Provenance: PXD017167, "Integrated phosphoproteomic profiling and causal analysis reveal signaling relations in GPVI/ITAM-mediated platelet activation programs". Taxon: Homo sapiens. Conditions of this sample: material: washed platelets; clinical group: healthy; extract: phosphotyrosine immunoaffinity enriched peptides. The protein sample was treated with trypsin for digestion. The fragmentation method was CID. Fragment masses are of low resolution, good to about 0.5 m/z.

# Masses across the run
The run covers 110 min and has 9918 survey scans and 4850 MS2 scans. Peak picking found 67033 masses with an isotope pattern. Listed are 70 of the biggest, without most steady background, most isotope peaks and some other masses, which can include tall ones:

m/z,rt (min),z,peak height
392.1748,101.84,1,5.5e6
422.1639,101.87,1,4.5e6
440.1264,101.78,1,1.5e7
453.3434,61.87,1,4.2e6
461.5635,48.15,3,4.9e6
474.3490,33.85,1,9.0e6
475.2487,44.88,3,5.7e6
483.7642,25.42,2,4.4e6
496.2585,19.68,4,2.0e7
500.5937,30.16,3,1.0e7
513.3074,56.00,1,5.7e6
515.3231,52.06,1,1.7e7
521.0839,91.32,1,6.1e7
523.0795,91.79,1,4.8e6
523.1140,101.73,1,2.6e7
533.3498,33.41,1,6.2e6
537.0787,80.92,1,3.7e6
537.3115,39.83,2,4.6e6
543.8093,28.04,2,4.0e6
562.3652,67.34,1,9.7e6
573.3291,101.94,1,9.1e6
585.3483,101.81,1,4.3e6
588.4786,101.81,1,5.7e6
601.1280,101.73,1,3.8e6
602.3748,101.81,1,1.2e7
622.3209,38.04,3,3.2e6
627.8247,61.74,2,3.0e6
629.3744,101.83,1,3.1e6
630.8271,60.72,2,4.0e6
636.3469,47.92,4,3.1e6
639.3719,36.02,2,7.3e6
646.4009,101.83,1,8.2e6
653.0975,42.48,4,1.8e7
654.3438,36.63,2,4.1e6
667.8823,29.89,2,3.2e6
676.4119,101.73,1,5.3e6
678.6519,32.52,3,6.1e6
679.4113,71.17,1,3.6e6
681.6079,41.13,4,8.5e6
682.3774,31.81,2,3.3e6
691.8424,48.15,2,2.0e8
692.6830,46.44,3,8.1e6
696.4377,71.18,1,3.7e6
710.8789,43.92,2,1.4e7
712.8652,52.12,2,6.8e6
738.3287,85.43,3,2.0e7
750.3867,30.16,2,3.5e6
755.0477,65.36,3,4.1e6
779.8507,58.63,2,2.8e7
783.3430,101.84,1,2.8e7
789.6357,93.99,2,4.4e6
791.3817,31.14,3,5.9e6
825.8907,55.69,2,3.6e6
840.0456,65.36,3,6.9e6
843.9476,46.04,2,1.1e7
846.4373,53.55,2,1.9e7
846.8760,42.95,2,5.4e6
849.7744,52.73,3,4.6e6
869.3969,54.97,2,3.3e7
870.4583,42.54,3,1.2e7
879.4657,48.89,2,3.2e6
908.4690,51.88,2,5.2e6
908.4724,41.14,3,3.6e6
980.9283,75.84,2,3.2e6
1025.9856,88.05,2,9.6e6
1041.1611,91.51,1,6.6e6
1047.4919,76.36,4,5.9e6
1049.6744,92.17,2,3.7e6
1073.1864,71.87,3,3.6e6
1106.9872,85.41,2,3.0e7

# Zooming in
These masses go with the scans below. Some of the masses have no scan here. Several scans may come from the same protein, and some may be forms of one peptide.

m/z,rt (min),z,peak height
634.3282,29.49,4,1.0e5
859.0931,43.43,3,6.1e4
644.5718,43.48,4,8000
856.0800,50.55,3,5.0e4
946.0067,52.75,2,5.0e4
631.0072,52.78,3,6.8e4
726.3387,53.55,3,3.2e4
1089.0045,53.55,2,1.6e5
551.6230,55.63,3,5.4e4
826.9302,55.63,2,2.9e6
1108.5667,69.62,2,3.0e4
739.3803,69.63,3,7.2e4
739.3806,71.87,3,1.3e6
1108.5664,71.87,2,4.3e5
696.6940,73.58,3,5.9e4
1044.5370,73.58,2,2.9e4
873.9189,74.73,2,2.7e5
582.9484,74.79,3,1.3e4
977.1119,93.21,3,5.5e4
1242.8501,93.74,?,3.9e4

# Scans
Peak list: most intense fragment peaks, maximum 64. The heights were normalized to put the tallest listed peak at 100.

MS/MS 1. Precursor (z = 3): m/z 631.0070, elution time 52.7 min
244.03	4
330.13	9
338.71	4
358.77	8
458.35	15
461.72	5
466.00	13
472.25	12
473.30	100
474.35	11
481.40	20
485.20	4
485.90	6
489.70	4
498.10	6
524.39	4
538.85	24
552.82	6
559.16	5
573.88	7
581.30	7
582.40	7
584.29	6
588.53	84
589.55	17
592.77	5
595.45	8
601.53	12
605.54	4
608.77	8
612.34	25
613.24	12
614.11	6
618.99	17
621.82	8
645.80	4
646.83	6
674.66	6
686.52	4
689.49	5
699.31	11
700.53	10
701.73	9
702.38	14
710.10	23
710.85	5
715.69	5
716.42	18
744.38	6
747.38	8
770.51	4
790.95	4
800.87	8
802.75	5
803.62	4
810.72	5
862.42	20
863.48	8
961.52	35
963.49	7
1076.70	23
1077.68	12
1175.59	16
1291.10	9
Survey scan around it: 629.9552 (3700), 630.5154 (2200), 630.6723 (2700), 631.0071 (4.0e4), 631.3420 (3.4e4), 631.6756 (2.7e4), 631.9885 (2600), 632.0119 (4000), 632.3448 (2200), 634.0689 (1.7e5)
Assignments:
473.30 y2 +PK[TMT6plex]
601.53 y3 +Q
716.42 y4 +D
358.77 y4++
466.00 y6++ +DV
747.38 b5
862.42 b6 +D
961.52 b7 +V
481.40 b7++
538.85 b8++ +D
1175.59 b9 +V
588.53 b9++
645.80 b10++ +D
710.10 b11++ +Q
584.29 y3-NH3
699.31 y4-NH3
472.25 b7-H2O++
474.35 y2 isotope
863.48 b6 isotope
Possible identities:
* [TMT6plex]-TSTDLDVDVDQPK[TMT6plex] (99%)
Source protein: Latent-transforming growth factor beta-binding protein 1 (LTBP1, Q14766)

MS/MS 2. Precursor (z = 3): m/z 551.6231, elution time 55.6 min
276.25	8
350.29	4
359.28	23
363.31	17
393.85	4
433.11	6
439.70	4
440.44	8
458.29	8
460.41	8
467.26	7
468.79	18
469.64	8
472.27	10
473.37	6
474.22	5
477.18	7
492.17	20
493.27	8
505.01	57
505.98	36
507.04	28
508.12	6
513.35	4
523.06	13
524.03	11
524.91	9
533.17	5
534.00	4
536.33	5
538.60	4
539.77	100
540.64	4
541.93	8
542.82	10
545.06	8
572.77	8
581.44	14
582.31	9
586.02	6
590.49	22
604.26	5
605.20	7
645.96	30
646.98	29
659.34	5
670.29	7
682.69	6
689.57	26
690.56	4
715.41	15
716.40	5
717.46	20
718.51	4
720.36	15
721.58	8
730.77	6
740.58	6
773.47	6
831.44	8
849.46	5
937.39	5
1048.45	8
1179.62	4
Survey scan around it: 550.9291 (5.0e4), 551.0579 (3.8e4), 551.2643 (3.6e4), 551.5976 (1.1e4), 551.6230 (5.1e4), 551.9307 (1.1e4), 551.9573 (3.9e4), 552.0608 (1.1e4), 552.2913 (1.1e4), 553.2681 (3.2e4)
Assignments:
276.25 y2 +TR
363.31 y3 +S
492.17 y4 +E
605.20 y5 +L
720.36 y6 +D
849.46 y7 +E
468.79 y8++ +S
604.26 b4
717.46 b5 +L
359.28 b5++
467.26 b7++ +SE
1048.45 b8 +D
581.44 b9++ +L
645.96 b10++ +E
689.57 b11++ +S
831.44 y7-H2O
458.29 b7-H2O++
493.27 y4 isotope
718.51 b5 isotope
Possible identities:
* [TMT6plex]-TVSSLSEDLESTR (99%)
Source protein: Multimerin-1 (MMRN1, Q13201)

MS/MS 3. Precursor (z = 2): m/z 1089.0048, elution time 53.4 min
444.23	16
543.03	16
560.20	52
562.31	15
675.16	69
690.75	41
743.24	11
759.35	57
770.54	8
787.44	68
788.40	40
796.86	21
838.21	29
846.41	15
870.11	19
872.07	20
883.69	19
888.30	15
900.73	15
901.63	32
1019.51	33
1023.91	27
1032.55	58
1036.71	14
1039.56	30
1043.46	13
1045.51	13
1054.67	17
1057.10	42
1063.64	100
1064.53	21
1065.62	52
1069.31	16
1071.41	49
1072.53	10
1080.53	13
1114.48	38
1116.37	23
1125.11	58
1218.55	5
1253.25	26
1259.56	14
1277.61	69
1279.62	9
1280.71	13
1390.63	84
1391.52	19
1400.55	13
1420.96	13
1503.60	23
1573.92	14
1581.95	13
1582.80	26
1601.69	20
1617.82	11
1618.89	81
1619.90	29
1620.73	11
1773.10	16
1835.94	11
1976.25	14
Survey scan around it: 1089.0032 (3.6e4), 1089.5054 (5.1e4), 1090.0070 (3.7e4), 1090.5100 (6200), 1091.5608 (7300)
Assignments:
759.35 y6
888.30 y7 +E
1114.48 y9 +PE
1277.61 y10 +Y
1390.63 y11 +I
1503.60 y12 +I
1617.82 y13 +N
560.20 b3 +[TMT6plex]-NTD
787.44 b5 +NI
1063.64 b7 +IY
1259.56 y10-H2O
770.54 b5-NH3
1045.51 b7-H2O
788.40 b5 isotope
1064.53 b7 isotope
1391.52 y11 isotope
Possible identities:
* [TMT6plex]-NTDNIIYPEEYSSC[Carbamidomethyl]SR (99%)
Source protein: Multimerin-1 (MMRN1, Q13201)

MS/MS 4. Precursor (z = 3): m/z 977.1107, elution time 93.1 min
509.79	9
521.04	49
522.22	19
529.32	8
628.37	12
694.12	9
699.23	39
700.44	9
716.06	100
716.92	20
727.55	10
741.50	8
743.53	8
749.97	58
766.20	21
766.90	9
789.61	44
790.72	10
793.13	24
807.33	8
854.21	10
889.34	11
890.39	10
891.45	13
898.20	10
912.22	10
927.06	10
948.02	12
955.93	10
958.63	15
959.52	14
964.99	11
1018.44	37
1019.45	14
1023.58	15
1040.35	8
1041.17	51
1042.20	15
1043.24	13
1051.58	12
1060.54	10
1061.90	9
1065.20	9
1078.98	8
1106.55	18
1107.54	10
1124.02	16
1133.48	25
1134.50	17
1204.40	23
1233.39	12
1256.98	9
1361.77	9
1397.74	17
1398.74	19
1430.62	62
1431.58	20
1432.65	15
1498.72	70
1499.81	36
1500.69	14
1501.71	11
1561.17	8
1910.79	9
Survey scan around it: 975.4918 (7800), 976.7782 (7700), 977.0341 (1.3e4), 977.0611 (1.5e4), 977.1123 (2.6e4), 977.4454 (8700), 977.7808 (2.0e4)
Assignments:
1018.44 y7
509.79 y7++
1133.48 y8 +D
1204.40 y9 +A
1430.62 y11 +PE
716.06 y11++
766.20 y12++ +T
912.22 y14++ +QY
1256.98 y20++
529.32 b3 +[TMT6plex]-DAL
628.37 b4 +V
743.53 b5 +D
1106.55 b8 +FSE
1397.74 b10 +QY
1498.72 b11 +T
749.97 b11++
1910.79 b15
955.93 b15++
789.61 b12-H2O++
1019.45 y7 isotope
1107.54 b8 isotope
1134.50 y8 isotope
1398.74 b10 isotope
1431.58 y11 isotope
1499.81 b11 isotope
Possible identities:
* [TMT6plex]-DALVDFSEQYTPEADPY[Phospho]FIQDR at M+1 (99%)
Source protein: Latent-transforming growth factor beta-binding protein 1 (LTBP1, Q14766)

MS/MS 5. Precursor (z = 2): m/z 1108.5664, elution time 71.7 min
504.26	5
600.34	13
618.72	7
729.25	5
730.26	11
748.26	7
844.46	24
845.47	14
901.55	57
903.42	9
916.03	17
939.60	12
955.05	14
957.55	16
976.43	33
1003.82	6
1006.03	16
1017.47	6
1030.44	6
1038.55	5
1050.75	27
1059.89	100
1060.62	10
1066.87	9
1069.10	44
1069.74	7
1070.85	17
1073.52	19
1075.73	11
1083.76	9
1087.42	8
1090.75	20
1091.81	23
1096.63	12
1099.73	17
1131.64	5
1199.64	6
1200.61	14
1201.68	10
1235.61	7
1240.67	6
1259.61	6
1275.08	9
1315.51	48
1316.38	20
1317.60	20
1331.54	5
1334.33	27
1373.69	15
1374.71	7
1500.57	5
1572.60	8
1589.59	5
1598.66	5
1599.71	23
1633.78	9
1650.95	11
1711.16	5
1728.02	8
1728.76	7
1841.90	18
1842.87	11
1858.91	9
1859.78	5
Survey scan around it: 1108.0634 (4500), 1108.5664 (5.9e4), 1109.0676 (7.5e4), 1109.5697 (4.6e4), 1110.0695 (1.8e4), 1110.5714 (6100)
Assignments:
504.26 y2 +QK[TMT6plex]
901.55 y6
1259.61 y8 +Y[Phospho]D
1858.91 y13
600.34 b3 +[TMT6plex]-QLE
729.25 b4 +E
957.55 b6 +DL
1200.61 b7 +Y[Phospho]
1315.51 b8 +D
1500.57 b10 +GQ
1599.71 b11 +V
1598.66 y11-H2O
1728.76 y12-NH3
1841.90 y13-NH3
939.60 b6-H2O
844.46 b5 or y5
1099.73 precursor-H2O++
1201.68 b7 isotope
1316.38 b8 isotope
1842.87 y13-NH3 isotope
1859.78 y13 isotope
Possible identities:
* [TMT6plex]-QLEEDLY[Phospho]DGQVLQK[TMT6plex] (99%)
Source protein: Beta-parvin (PARVB, Q9HBI1)

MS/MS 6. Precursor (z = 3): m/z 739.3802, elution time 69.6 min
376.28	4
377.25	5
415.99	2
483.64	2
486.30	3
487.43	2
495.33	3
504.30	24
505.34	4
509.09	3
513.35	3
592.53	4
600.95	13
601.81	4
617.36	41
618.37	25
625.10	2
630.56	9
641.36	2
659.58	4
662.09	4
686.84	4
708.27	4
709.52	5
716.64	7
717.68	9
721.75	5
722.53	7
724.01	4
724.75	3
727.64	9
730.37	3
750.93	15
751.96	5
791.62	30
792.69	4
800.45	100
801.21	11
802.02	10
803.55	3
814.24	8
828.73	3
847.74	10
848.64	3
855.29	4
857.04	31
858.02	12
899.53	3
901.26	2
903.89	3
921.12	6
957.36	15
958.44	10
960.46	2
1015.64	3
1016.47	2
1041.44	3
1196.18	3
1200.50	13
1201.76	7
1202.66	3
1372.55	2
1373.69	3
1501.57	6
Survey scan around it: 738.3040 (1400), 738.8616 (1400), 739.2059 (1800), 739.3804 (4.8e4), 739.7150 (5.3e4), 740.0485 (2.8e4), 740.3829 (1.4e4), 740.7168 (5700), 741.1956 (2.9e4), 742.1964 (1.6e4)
Same neutral mass as scan 5, in a different charge state, but 2 min earlier. Recurring here: scan 5's b6, b7 and y2.
Assignments:
376.28 y1 +K[TMT6plex]
504.30 y2 +Q
617.36 y3 +L
630.56 y8++
957.36 b6
1200.50 b7 +Y[Phospho]
600.95 b7++
1372.55 b9 +DG
750.93 b10++ +Q
800.45 b11++ +V
857.04 b12++ +L
486.30 y2-H2O
791.62 b11-H2O++
847.74 b12-H2O++
505.34 y2 isotope
958.44 b6 isotope
Possible identities:
* [TMT6plex]-QLEEDLY[Phospho]DGQVLQK[TMT6plex] (99%)
Source protein: Beta-parvin (PARVB, Q9HBI1)

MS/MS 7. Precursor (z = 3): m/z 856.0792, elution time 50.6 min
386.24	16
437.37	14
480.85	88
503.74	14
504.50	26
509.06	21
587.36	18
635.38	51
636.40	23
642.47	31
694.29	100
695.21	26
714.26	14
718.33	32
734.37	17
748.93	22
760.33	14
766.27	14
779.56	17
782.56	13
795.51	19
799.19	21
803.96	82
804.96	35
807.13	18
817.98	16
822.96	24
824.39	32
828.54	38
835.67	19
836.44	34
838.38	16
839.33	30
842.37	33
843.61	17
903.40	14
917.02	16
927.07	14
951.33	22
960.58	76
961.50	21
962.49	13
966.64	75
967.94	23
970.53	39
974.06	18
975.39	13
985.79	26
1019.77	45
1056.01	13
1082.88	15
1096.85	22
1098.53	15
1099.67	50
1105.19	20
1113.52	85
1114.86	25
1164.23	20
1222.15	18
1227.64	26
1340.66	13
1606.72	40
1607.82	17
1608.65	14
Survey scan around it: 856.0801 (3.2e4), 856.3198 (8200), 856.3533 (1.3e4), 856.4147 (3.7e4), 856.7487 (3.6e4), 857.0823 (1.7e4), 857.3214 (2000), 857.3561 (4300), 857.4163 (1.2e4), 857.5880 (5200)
Assignments:
635.38 y3 +MQK[TMT6plex]
734.37 y4 +V
960.58 y6 +PE
480.85 y6++
1340.66 y10
799.19 y12++ +QQ
927.07 y14++ +QQ
386.24 b2 +[TMT6plex]-GV
842.37 b6
970.53 b7 +Q
1098.53 b8 +Q
1606.72 b13
803.96 b13++
917.02 b15++ +PE
966.64 b16++ +V
824.39 b6-H2O
642.47 y9++ or b10++
636.40 y3 isotope
961.50 y6 isotope
1607.82 b13 isotope
Possible identities:
* [TMT6plex]-GVAEQQQQQGC[Trioxidation]GDPEVMQK[TMT6plex] (85%)
Source protein: Multimerin-1 (MMRN1, Q13201)

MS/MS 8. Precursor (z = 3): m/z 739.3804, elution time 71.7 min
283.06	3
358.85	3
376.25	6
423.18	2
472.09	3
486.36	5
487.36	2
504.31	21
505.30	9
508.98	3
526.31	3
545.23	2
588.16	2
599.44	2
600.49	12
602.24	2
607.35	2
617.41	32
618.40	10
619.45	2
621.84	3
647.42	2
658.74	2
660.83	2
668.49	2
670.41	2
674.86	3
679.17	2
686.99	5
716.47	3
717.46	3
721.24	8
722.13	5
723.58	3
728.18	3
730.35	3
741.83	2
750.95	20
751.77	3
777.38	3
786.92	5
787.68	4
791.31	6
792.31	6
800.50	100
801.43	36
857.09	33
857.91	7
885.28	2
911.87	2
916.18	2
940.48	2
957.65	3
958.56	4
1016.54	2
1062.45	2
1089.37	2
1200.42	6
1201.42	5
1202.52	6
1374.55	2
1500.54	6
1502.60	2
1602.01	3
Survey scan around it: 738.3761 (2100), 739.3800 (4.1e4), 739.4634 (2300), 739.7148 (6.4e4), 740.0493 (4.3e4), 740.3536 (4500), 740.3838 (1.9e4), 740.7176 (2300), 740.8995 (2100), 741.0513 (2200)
Same precursor as scan 6, but 2 min later. Shared peaks include that scan's b7, b10++, b11++, b12++, y1, y2 and y3.
Assignments:
376.25 y1 +K[TMT6plex]
504.31 y2 +Q
617.41 y3 +L
716.47 y4 +V
358.85 y4++
1016.54 y7 +DGQ
508.98 y7++
1200.42 b7
1500.54 b10 +DGQ
750.95 b10++
800.50 b11++ +V
857.09 b12++ +L
486.36 y2-H2O
599.44 y3-H2O
940.48 b6-NH3
791.31 b11-H2O++
911.87 b13-H2O++
505.30 y2 isotope
618.40 y3 isotope
1201.42 b7 isotope
Possible identities:
* [TMT6plex]-QLEEDLY[Phospho]DGQVLQK[TMT6plex] (99%)
Source protein: Beta-parvin (PARVB, Q9HBI1)

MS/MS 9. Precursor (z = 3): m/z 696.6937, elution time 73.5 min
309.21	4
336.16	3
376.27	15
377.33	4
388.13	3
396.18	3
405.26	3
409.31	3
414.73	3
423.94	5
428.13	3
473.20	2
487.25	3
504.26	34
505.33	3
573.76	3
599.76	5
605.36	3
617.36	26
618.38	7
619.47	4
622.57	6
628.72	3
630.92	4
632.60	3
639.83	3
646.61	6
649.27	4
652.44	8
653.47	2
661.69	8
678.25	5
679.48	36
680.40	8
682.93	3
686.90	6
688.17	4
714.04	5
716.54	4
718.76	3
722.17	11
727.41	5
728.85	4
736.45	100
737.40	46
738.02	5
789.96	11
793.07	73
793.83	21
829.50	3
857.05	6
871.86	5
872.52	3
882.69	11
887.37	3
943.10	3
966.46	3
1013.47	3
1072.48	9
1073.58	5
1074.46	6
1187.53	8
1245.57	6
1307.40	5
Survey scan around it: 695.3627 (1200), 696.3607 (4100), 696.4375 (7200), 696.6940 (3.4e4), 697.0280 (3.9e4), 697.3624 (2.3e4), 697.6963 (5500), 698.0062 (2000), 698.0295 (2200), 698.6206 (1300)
Compared with scan 5, this peptide measures about 128.06 Da lighter. The peaks in common include that scan's y2. Shifted by that mass: that scan's b6 to 829.50 (b5 here), b7 to 1072.48 (b6 here), b8 to 1187.53 (b7 here).
Assignments:
376.27 y1 +K[TMT6plex]
504.26 y2 +Q
617.36 y3 +L
309.21 y3++
716.54 y4 +V
829.50 b5
1072.48 b6 +Y[Phospho]
1187.53 b7 +D
736.45 b10++ +GQV
793.07 b11++ +L
857.05 b12++ +Q
377.33 y1 isotope
505.33 y2 isotope
618.38 y3 isotope
1073.58 b6 isotope
Possible identities:
* [TMT6plex]-LEEDLY[Phospho]DGQVLQK[TMT6plex] (99%)
Source protein: Beta-parvin (PARVB, Q9HBI1)

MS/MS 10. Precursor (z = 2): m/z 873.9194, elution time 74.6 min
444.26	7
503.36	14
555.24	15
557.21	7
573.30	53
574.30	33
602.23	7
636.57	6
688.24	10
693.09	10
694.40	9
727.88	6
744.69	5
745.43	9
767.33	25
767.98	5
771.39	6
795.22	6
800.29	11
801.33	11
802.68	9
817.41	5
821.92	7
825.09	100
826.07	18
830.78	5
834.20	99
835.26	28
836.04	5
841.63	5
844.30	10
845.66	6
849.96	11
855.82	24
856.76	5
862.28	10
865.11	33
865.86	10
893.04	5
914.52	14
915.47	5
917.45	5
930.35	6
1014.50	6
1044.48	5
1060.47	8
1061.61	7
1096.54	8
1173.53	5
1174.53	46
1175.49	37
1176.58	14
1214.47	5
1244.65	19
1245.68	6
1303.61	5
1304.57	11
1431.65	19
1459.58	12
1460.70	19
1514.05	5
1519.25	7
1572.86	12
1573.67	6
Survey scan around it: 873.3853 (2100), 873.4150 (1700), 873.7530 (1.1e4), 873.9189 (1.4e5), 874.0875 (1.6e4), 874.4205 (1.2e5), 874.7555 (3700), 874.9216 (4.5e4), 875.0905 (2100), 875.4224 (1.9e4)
Assignments:
444.26 y4
573.30 y5 +E
688.24 y6 +D
817.41 y7 +E
1060.47 y8 +Y[Phospho]
1173.53 y9 +L
1244.65 y10 +A
503.36 b2 +[TMT6plex]-SW
930.35 b5 +ALY[Phospho]
1174.53 b7 +ED
1303.61 b8 +E
1459.58 b10 +GV
1572.86 b11 +I
555.24 y5-H2O
800.29 y7-NH3
1431.65 a10
865.11 precursor-H2O++
1175.49 b7 isotope
1245.68 y10 isotope
1573.67 b11 isotope
Possible identities:
* [TMT6plex]-SWALY[Phospho]EDEGVIR (99%)
Source protein: Isoform 3 of NCK-interacting protein with SH3 domain (NCKIPSD, Q9NZQ3-3) (or a close relative)

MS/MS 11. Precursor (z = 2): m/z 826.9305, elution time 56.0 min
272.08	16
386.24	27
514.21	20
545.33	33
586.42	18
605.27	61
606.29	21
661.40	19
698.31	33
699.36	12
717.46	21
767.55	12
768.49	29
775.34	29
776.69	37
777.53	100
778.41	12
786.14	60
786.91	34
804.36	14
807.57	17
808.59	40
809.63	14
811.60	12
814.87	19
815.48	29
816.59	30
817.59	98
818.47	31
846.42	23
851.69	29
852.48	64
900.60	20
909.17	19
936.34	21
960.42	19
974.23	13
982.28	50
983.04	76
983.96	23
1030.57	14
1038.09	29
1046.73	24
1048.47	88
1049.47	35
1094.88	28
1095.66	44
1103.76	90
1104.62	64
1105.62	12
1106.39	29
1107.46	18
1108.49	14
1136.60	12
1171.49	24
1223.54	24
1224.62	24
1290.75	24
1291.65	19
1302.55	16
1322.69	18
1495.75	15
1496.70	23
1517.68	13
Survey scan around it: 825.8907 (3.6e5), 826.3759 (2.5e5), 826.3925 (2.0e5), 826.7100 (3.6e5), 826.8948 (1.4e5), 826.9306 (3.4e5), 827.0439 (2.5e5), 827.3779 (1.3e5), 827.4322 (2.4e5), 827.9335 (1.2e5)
Same neutral mass as scan 2, at another charge and at about the same time. Shared peaks include scan 2's b5, b8 and y5.
Assignments:
605.27 y5
936.34 y8 +SED
1049.47 y9 +L
1136.60 y10 +S
1223.54 y11 +S
1322.69 y12 +V
717.46 b5
804.36 b6 +S
1048.47 b8 +ED
1290.75 b10 +LE
586.42 b4-H2O
1030.57 b8-H2O
817.59 precursor-H2O++
606.29 y5 isotope
1224.62 y11 isotope
1291.65 b10 isotope
Possible identities:
* [TMT6plex]-TVSSLSEDLESTR (99%)
Source protein: Multimerin-1 (MMRN1, Q13201)

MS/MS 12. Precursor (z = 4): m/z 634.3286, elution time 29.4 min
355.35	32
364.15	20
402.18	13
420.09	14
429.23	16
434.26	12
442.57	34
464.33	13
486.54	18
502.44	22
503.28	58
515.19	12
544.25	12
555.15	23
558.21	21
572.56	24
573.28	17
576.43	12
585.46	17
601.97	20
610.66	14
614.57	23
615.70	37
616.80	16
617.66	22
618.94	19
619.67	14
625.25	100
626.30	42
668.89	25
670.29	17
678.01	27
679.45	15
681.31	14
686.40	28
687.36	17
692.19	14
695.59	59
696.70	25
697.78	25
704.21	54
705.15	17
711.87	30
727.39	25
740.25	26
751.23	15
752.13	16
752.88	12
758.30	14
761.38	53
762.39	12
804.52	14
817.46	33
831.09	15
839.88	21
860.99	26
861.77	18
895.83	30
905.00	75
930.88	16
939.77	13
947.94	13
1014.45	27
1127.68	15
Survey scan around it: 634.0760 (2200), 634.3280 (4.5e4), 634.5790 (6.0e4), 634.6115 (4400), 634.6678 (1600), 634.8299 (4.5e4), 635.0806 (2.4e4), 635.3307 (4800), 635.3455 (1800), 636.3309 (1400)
Assignments:
402.18 y4
503.28 y5 +T
727.39 y7 +SH
585.46 y11++
704.21 y13++ +HT
817.46 y15++ +LI
860.99 y16++ +S
429.23 b2 +[TMT6plex]-AQ
558.21 b3 +E
686.40 b4 +Q
1014.45 b7 +QSL
1127.68 b8 +I
804.52 b12++
839.88 b13++ +A
947.94 b15++ +ES
711.87 b17+++ +HT
Possible identities:
* [TMT6plex]-AQEQQSLIHTNQAESHTAVGR (99%)
Source protein: Multimerin-1 (MMRN1, Q13201)

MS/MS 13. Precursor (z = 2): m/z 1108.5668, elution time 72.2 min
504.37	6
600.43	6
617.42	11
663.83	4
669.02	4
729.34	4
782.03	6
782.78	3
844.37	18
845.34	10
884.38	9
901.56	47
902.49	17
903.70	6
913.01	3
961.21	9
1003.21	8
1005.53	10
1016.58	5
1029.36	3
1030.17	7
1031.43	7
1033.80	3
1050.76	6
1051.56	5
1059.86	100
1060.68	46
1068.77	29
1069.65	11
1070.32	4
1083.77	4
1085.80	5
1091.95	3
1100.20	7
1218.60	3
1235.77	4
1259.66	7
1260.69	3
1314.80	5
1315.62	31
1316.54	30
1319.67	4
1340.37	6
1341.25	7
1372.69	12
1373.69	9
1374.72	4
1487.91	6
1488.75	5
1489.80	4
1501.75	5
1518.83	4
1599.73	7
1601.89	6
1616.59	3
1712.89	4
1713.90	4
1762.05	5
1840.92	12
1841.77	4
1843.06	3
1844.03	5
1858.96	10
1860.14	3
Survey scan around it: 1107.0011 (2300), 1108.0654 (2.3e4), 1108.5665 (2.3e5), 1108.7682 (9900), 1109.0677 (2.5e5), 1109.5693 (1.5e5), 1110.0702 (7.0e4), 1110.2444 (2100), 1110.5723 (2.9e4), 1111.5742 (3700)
The same neutral mass as scan 8, at another charge. Shared peaks include scan 8's y2, y3 and y7.
Assignments:
504.37 y2 +QK[TMT6plex]
617.42 y3 +L
901.56 y6 +GQV
1016.58 y7 +D
1259.66 y8 +Y[Phospho]
1372.69 y9 +L
1858.96 y13
729.34 b4
844.37 b5 +D
1315.62 b8 +LY[Phospho]D
1712.89 b12
1840.92 b13 +Q
845.34 b5 isotope
902.49 y6 isotope
1260.69 y8 isotope
1316.54 b8 isotope
1373.69 y9 isotope
1713.90 b12 isotope
1841.77 b13 isotope
1860.14 y13 isotope
Possible identities:
* [TMT6plex]-QLEEDLY[Phospho]DGQVLQK[TMT6plex] (99%)
Source protein: Beta-parvin (PARVB, Q9HBI1)

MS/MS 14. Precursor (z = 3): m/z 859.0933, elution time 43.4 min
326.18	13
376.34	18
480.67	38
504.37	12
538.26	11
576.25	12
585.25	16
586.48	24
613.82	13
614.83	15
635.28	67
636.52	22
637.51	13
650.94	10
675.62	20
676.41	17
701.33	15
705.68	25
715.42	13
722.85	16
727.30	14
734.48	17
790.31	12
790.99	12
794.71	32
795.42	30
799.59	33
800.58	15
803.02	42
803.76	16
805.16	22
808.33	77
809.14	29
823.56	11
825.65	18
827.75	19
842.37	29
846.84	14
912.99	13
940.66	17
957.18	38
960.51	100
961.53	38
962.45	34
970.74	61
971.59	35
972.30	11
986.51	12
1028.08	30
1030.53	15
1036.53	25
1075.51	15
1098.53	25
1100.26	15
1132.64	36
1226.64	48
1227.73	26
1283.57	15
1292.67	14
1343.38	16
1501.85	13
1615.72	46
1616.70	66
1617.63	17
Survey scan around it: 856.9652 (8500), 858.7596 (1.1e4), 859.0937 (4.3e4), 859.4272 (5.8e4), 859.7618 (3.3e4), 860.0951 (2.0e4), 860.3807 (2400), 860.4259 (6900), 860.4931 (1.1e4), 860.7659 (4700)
Against scan 7, this peptide measures about 9.04 Da heavier. Recurring here: that scan's b6, b8, y3, y4, y6 and y6++. Shifted by that mass, divided by the ion's charge: that scan's b13 to 1615.72, b13++ to 808.33, y12++ to 803.76.
Assignments:
376.34 y1 +K[TMT6plex]
504.37 y2 +Q
635.28 y3 +M
734.48 y4 +V
960.51 y6 +PE
480.67 y6++
1075.51 y7 +D
538.26 y7++
1132.64 y8 +G
1292.67 y9 +C[Carbamidomethyl]
675.62 y10++ +G
803.76 y12++ +QQ
586.48 b4
842.37 b6 +QQ
1098.53 b8 +QQ
1226.64 b9 +Q
613.82 b9++
1283.57 b10 +G
722.85 b11++ +C[Carbamidomethyl]
1615.72 b13 +GD
808.33 b13++
1036.53 b17++
986.51 y15-H2O++
799.59 b13-H2O++
970.74 b16++ or b7
961.53 y6 isotope
1227.73 b9 isotope
Possible identities:
* [TMT6plex]-GVAEQQQQQGC[Carbamidomethyl]GDPEVMQK[TMT6plex] (99%)
Source protein: Multimerin-1 (MMRN1, Q13201)

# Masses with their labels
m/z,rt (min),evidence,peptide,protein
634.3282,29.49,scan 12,[TMT6plex]-AQEQQSLIHTNQAESHTAVGR,MMRN1
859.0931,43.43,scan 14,[TMT6plex]-GVAEQQQQQGC[Carbamidomethyl]GDPEVMQK[TMT6plex],MMRN1
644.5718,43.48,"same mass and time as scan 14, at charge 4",[TMT6plex]-GVAEQQQQQGC[Carbamidomethyl]GDPEVMQK[TMT6plex],MMRN1
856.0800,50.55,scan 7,[TMT6plex]-GVAEQQQQQGC[Trioxidation]GDPEVMQK[TMT6plex],MMRN1
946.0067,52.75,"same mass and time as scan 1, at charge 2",[TMT6plex]-TSTDLDVDVDQPK[TMT6plex],LTBP1
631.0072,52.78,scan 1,[TMT6plex]-TSTDLDVDVDQPK[TMT6plex],LTBP1
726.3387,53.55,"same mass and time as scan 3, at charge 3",[TMT6plex]-NTDNIIYPEEYSSC[Carbamidomethyl]SR,MMRN1
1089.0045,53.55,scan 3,[TMT6plex]-NTDNIIYPEEYSSC[Carbamidomethyl]SR,MMRN1
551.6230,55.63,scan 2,[TMT6plex]-TVSSLSEDLESTR,MMRN1
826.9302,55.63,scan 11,[TMT6plex]-TVSSLSEDLESTR,MMRN1
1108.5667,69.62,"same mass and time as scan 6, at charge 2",[TMT6plex]-QLEEDLY[Phospho]DGQVLQK[TMT6plex],PARVB
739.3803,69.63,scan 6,[TMT6plex]-QLEEDLY[Phospho]DGQVLQK[TMT6plex],PARVB
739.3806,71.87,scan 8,[TMT6plex]-QLEEDLY[Phospho]DGQVLQK[TMT6plex],PARVB
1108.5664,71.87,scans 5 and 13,[TMT6plex]-QLEEDLY[Phospho]DGQVLQK[TMT6plex],PARVB
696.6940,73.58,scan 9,[TMT6plex]-LEEDLY[Phospho]DGQVLQK[TMT6plex],PARVB
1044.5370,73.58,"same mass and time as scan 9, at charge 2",[TMT6plex]-LEEDLY[Phospho]DGQVLQK[TMT6plex],PARVB
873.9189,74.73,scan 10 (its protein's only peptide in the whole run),[TMT6plex]-SWALY[Phospho]EDEGVIR,NCKIPSD (or a close relative) (rests on one peptide)
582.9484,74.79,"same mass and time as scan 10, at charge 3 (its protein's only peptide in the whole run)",[TMT6plex]-SWALY[Phospho]EDEGVIR,NCKIPSD (or a close relative) (rests on one peptide)
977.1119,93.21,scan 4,[TMT6plex]-DALVDFSEQYTPEADPY[Phospho]FIQDR at M+1,LTBP1
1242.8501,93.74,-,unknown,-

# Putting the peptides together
- Scans 1 and 4: 2 peptides of Latent-transforming growth factor beta-binding protein 1 (LTBP1, Q14766). These scans cover residues 1331-1343 and 1591-1612 of its 1721 residues.
- Scans 2, 3, 7, 11, 12 and 14: 4 peptides of Multimerin-1 (MMRN1, Q13201). These scans cover residues 284-323, 412-424 and 1032-1047 of its 1228 residues.
- Scans 5, 6, 8, 9 and 13: 2 peptides of Beta-parvin (PARVB, Q9HBI1). These scans cover residues 110-123 of its 364 residues.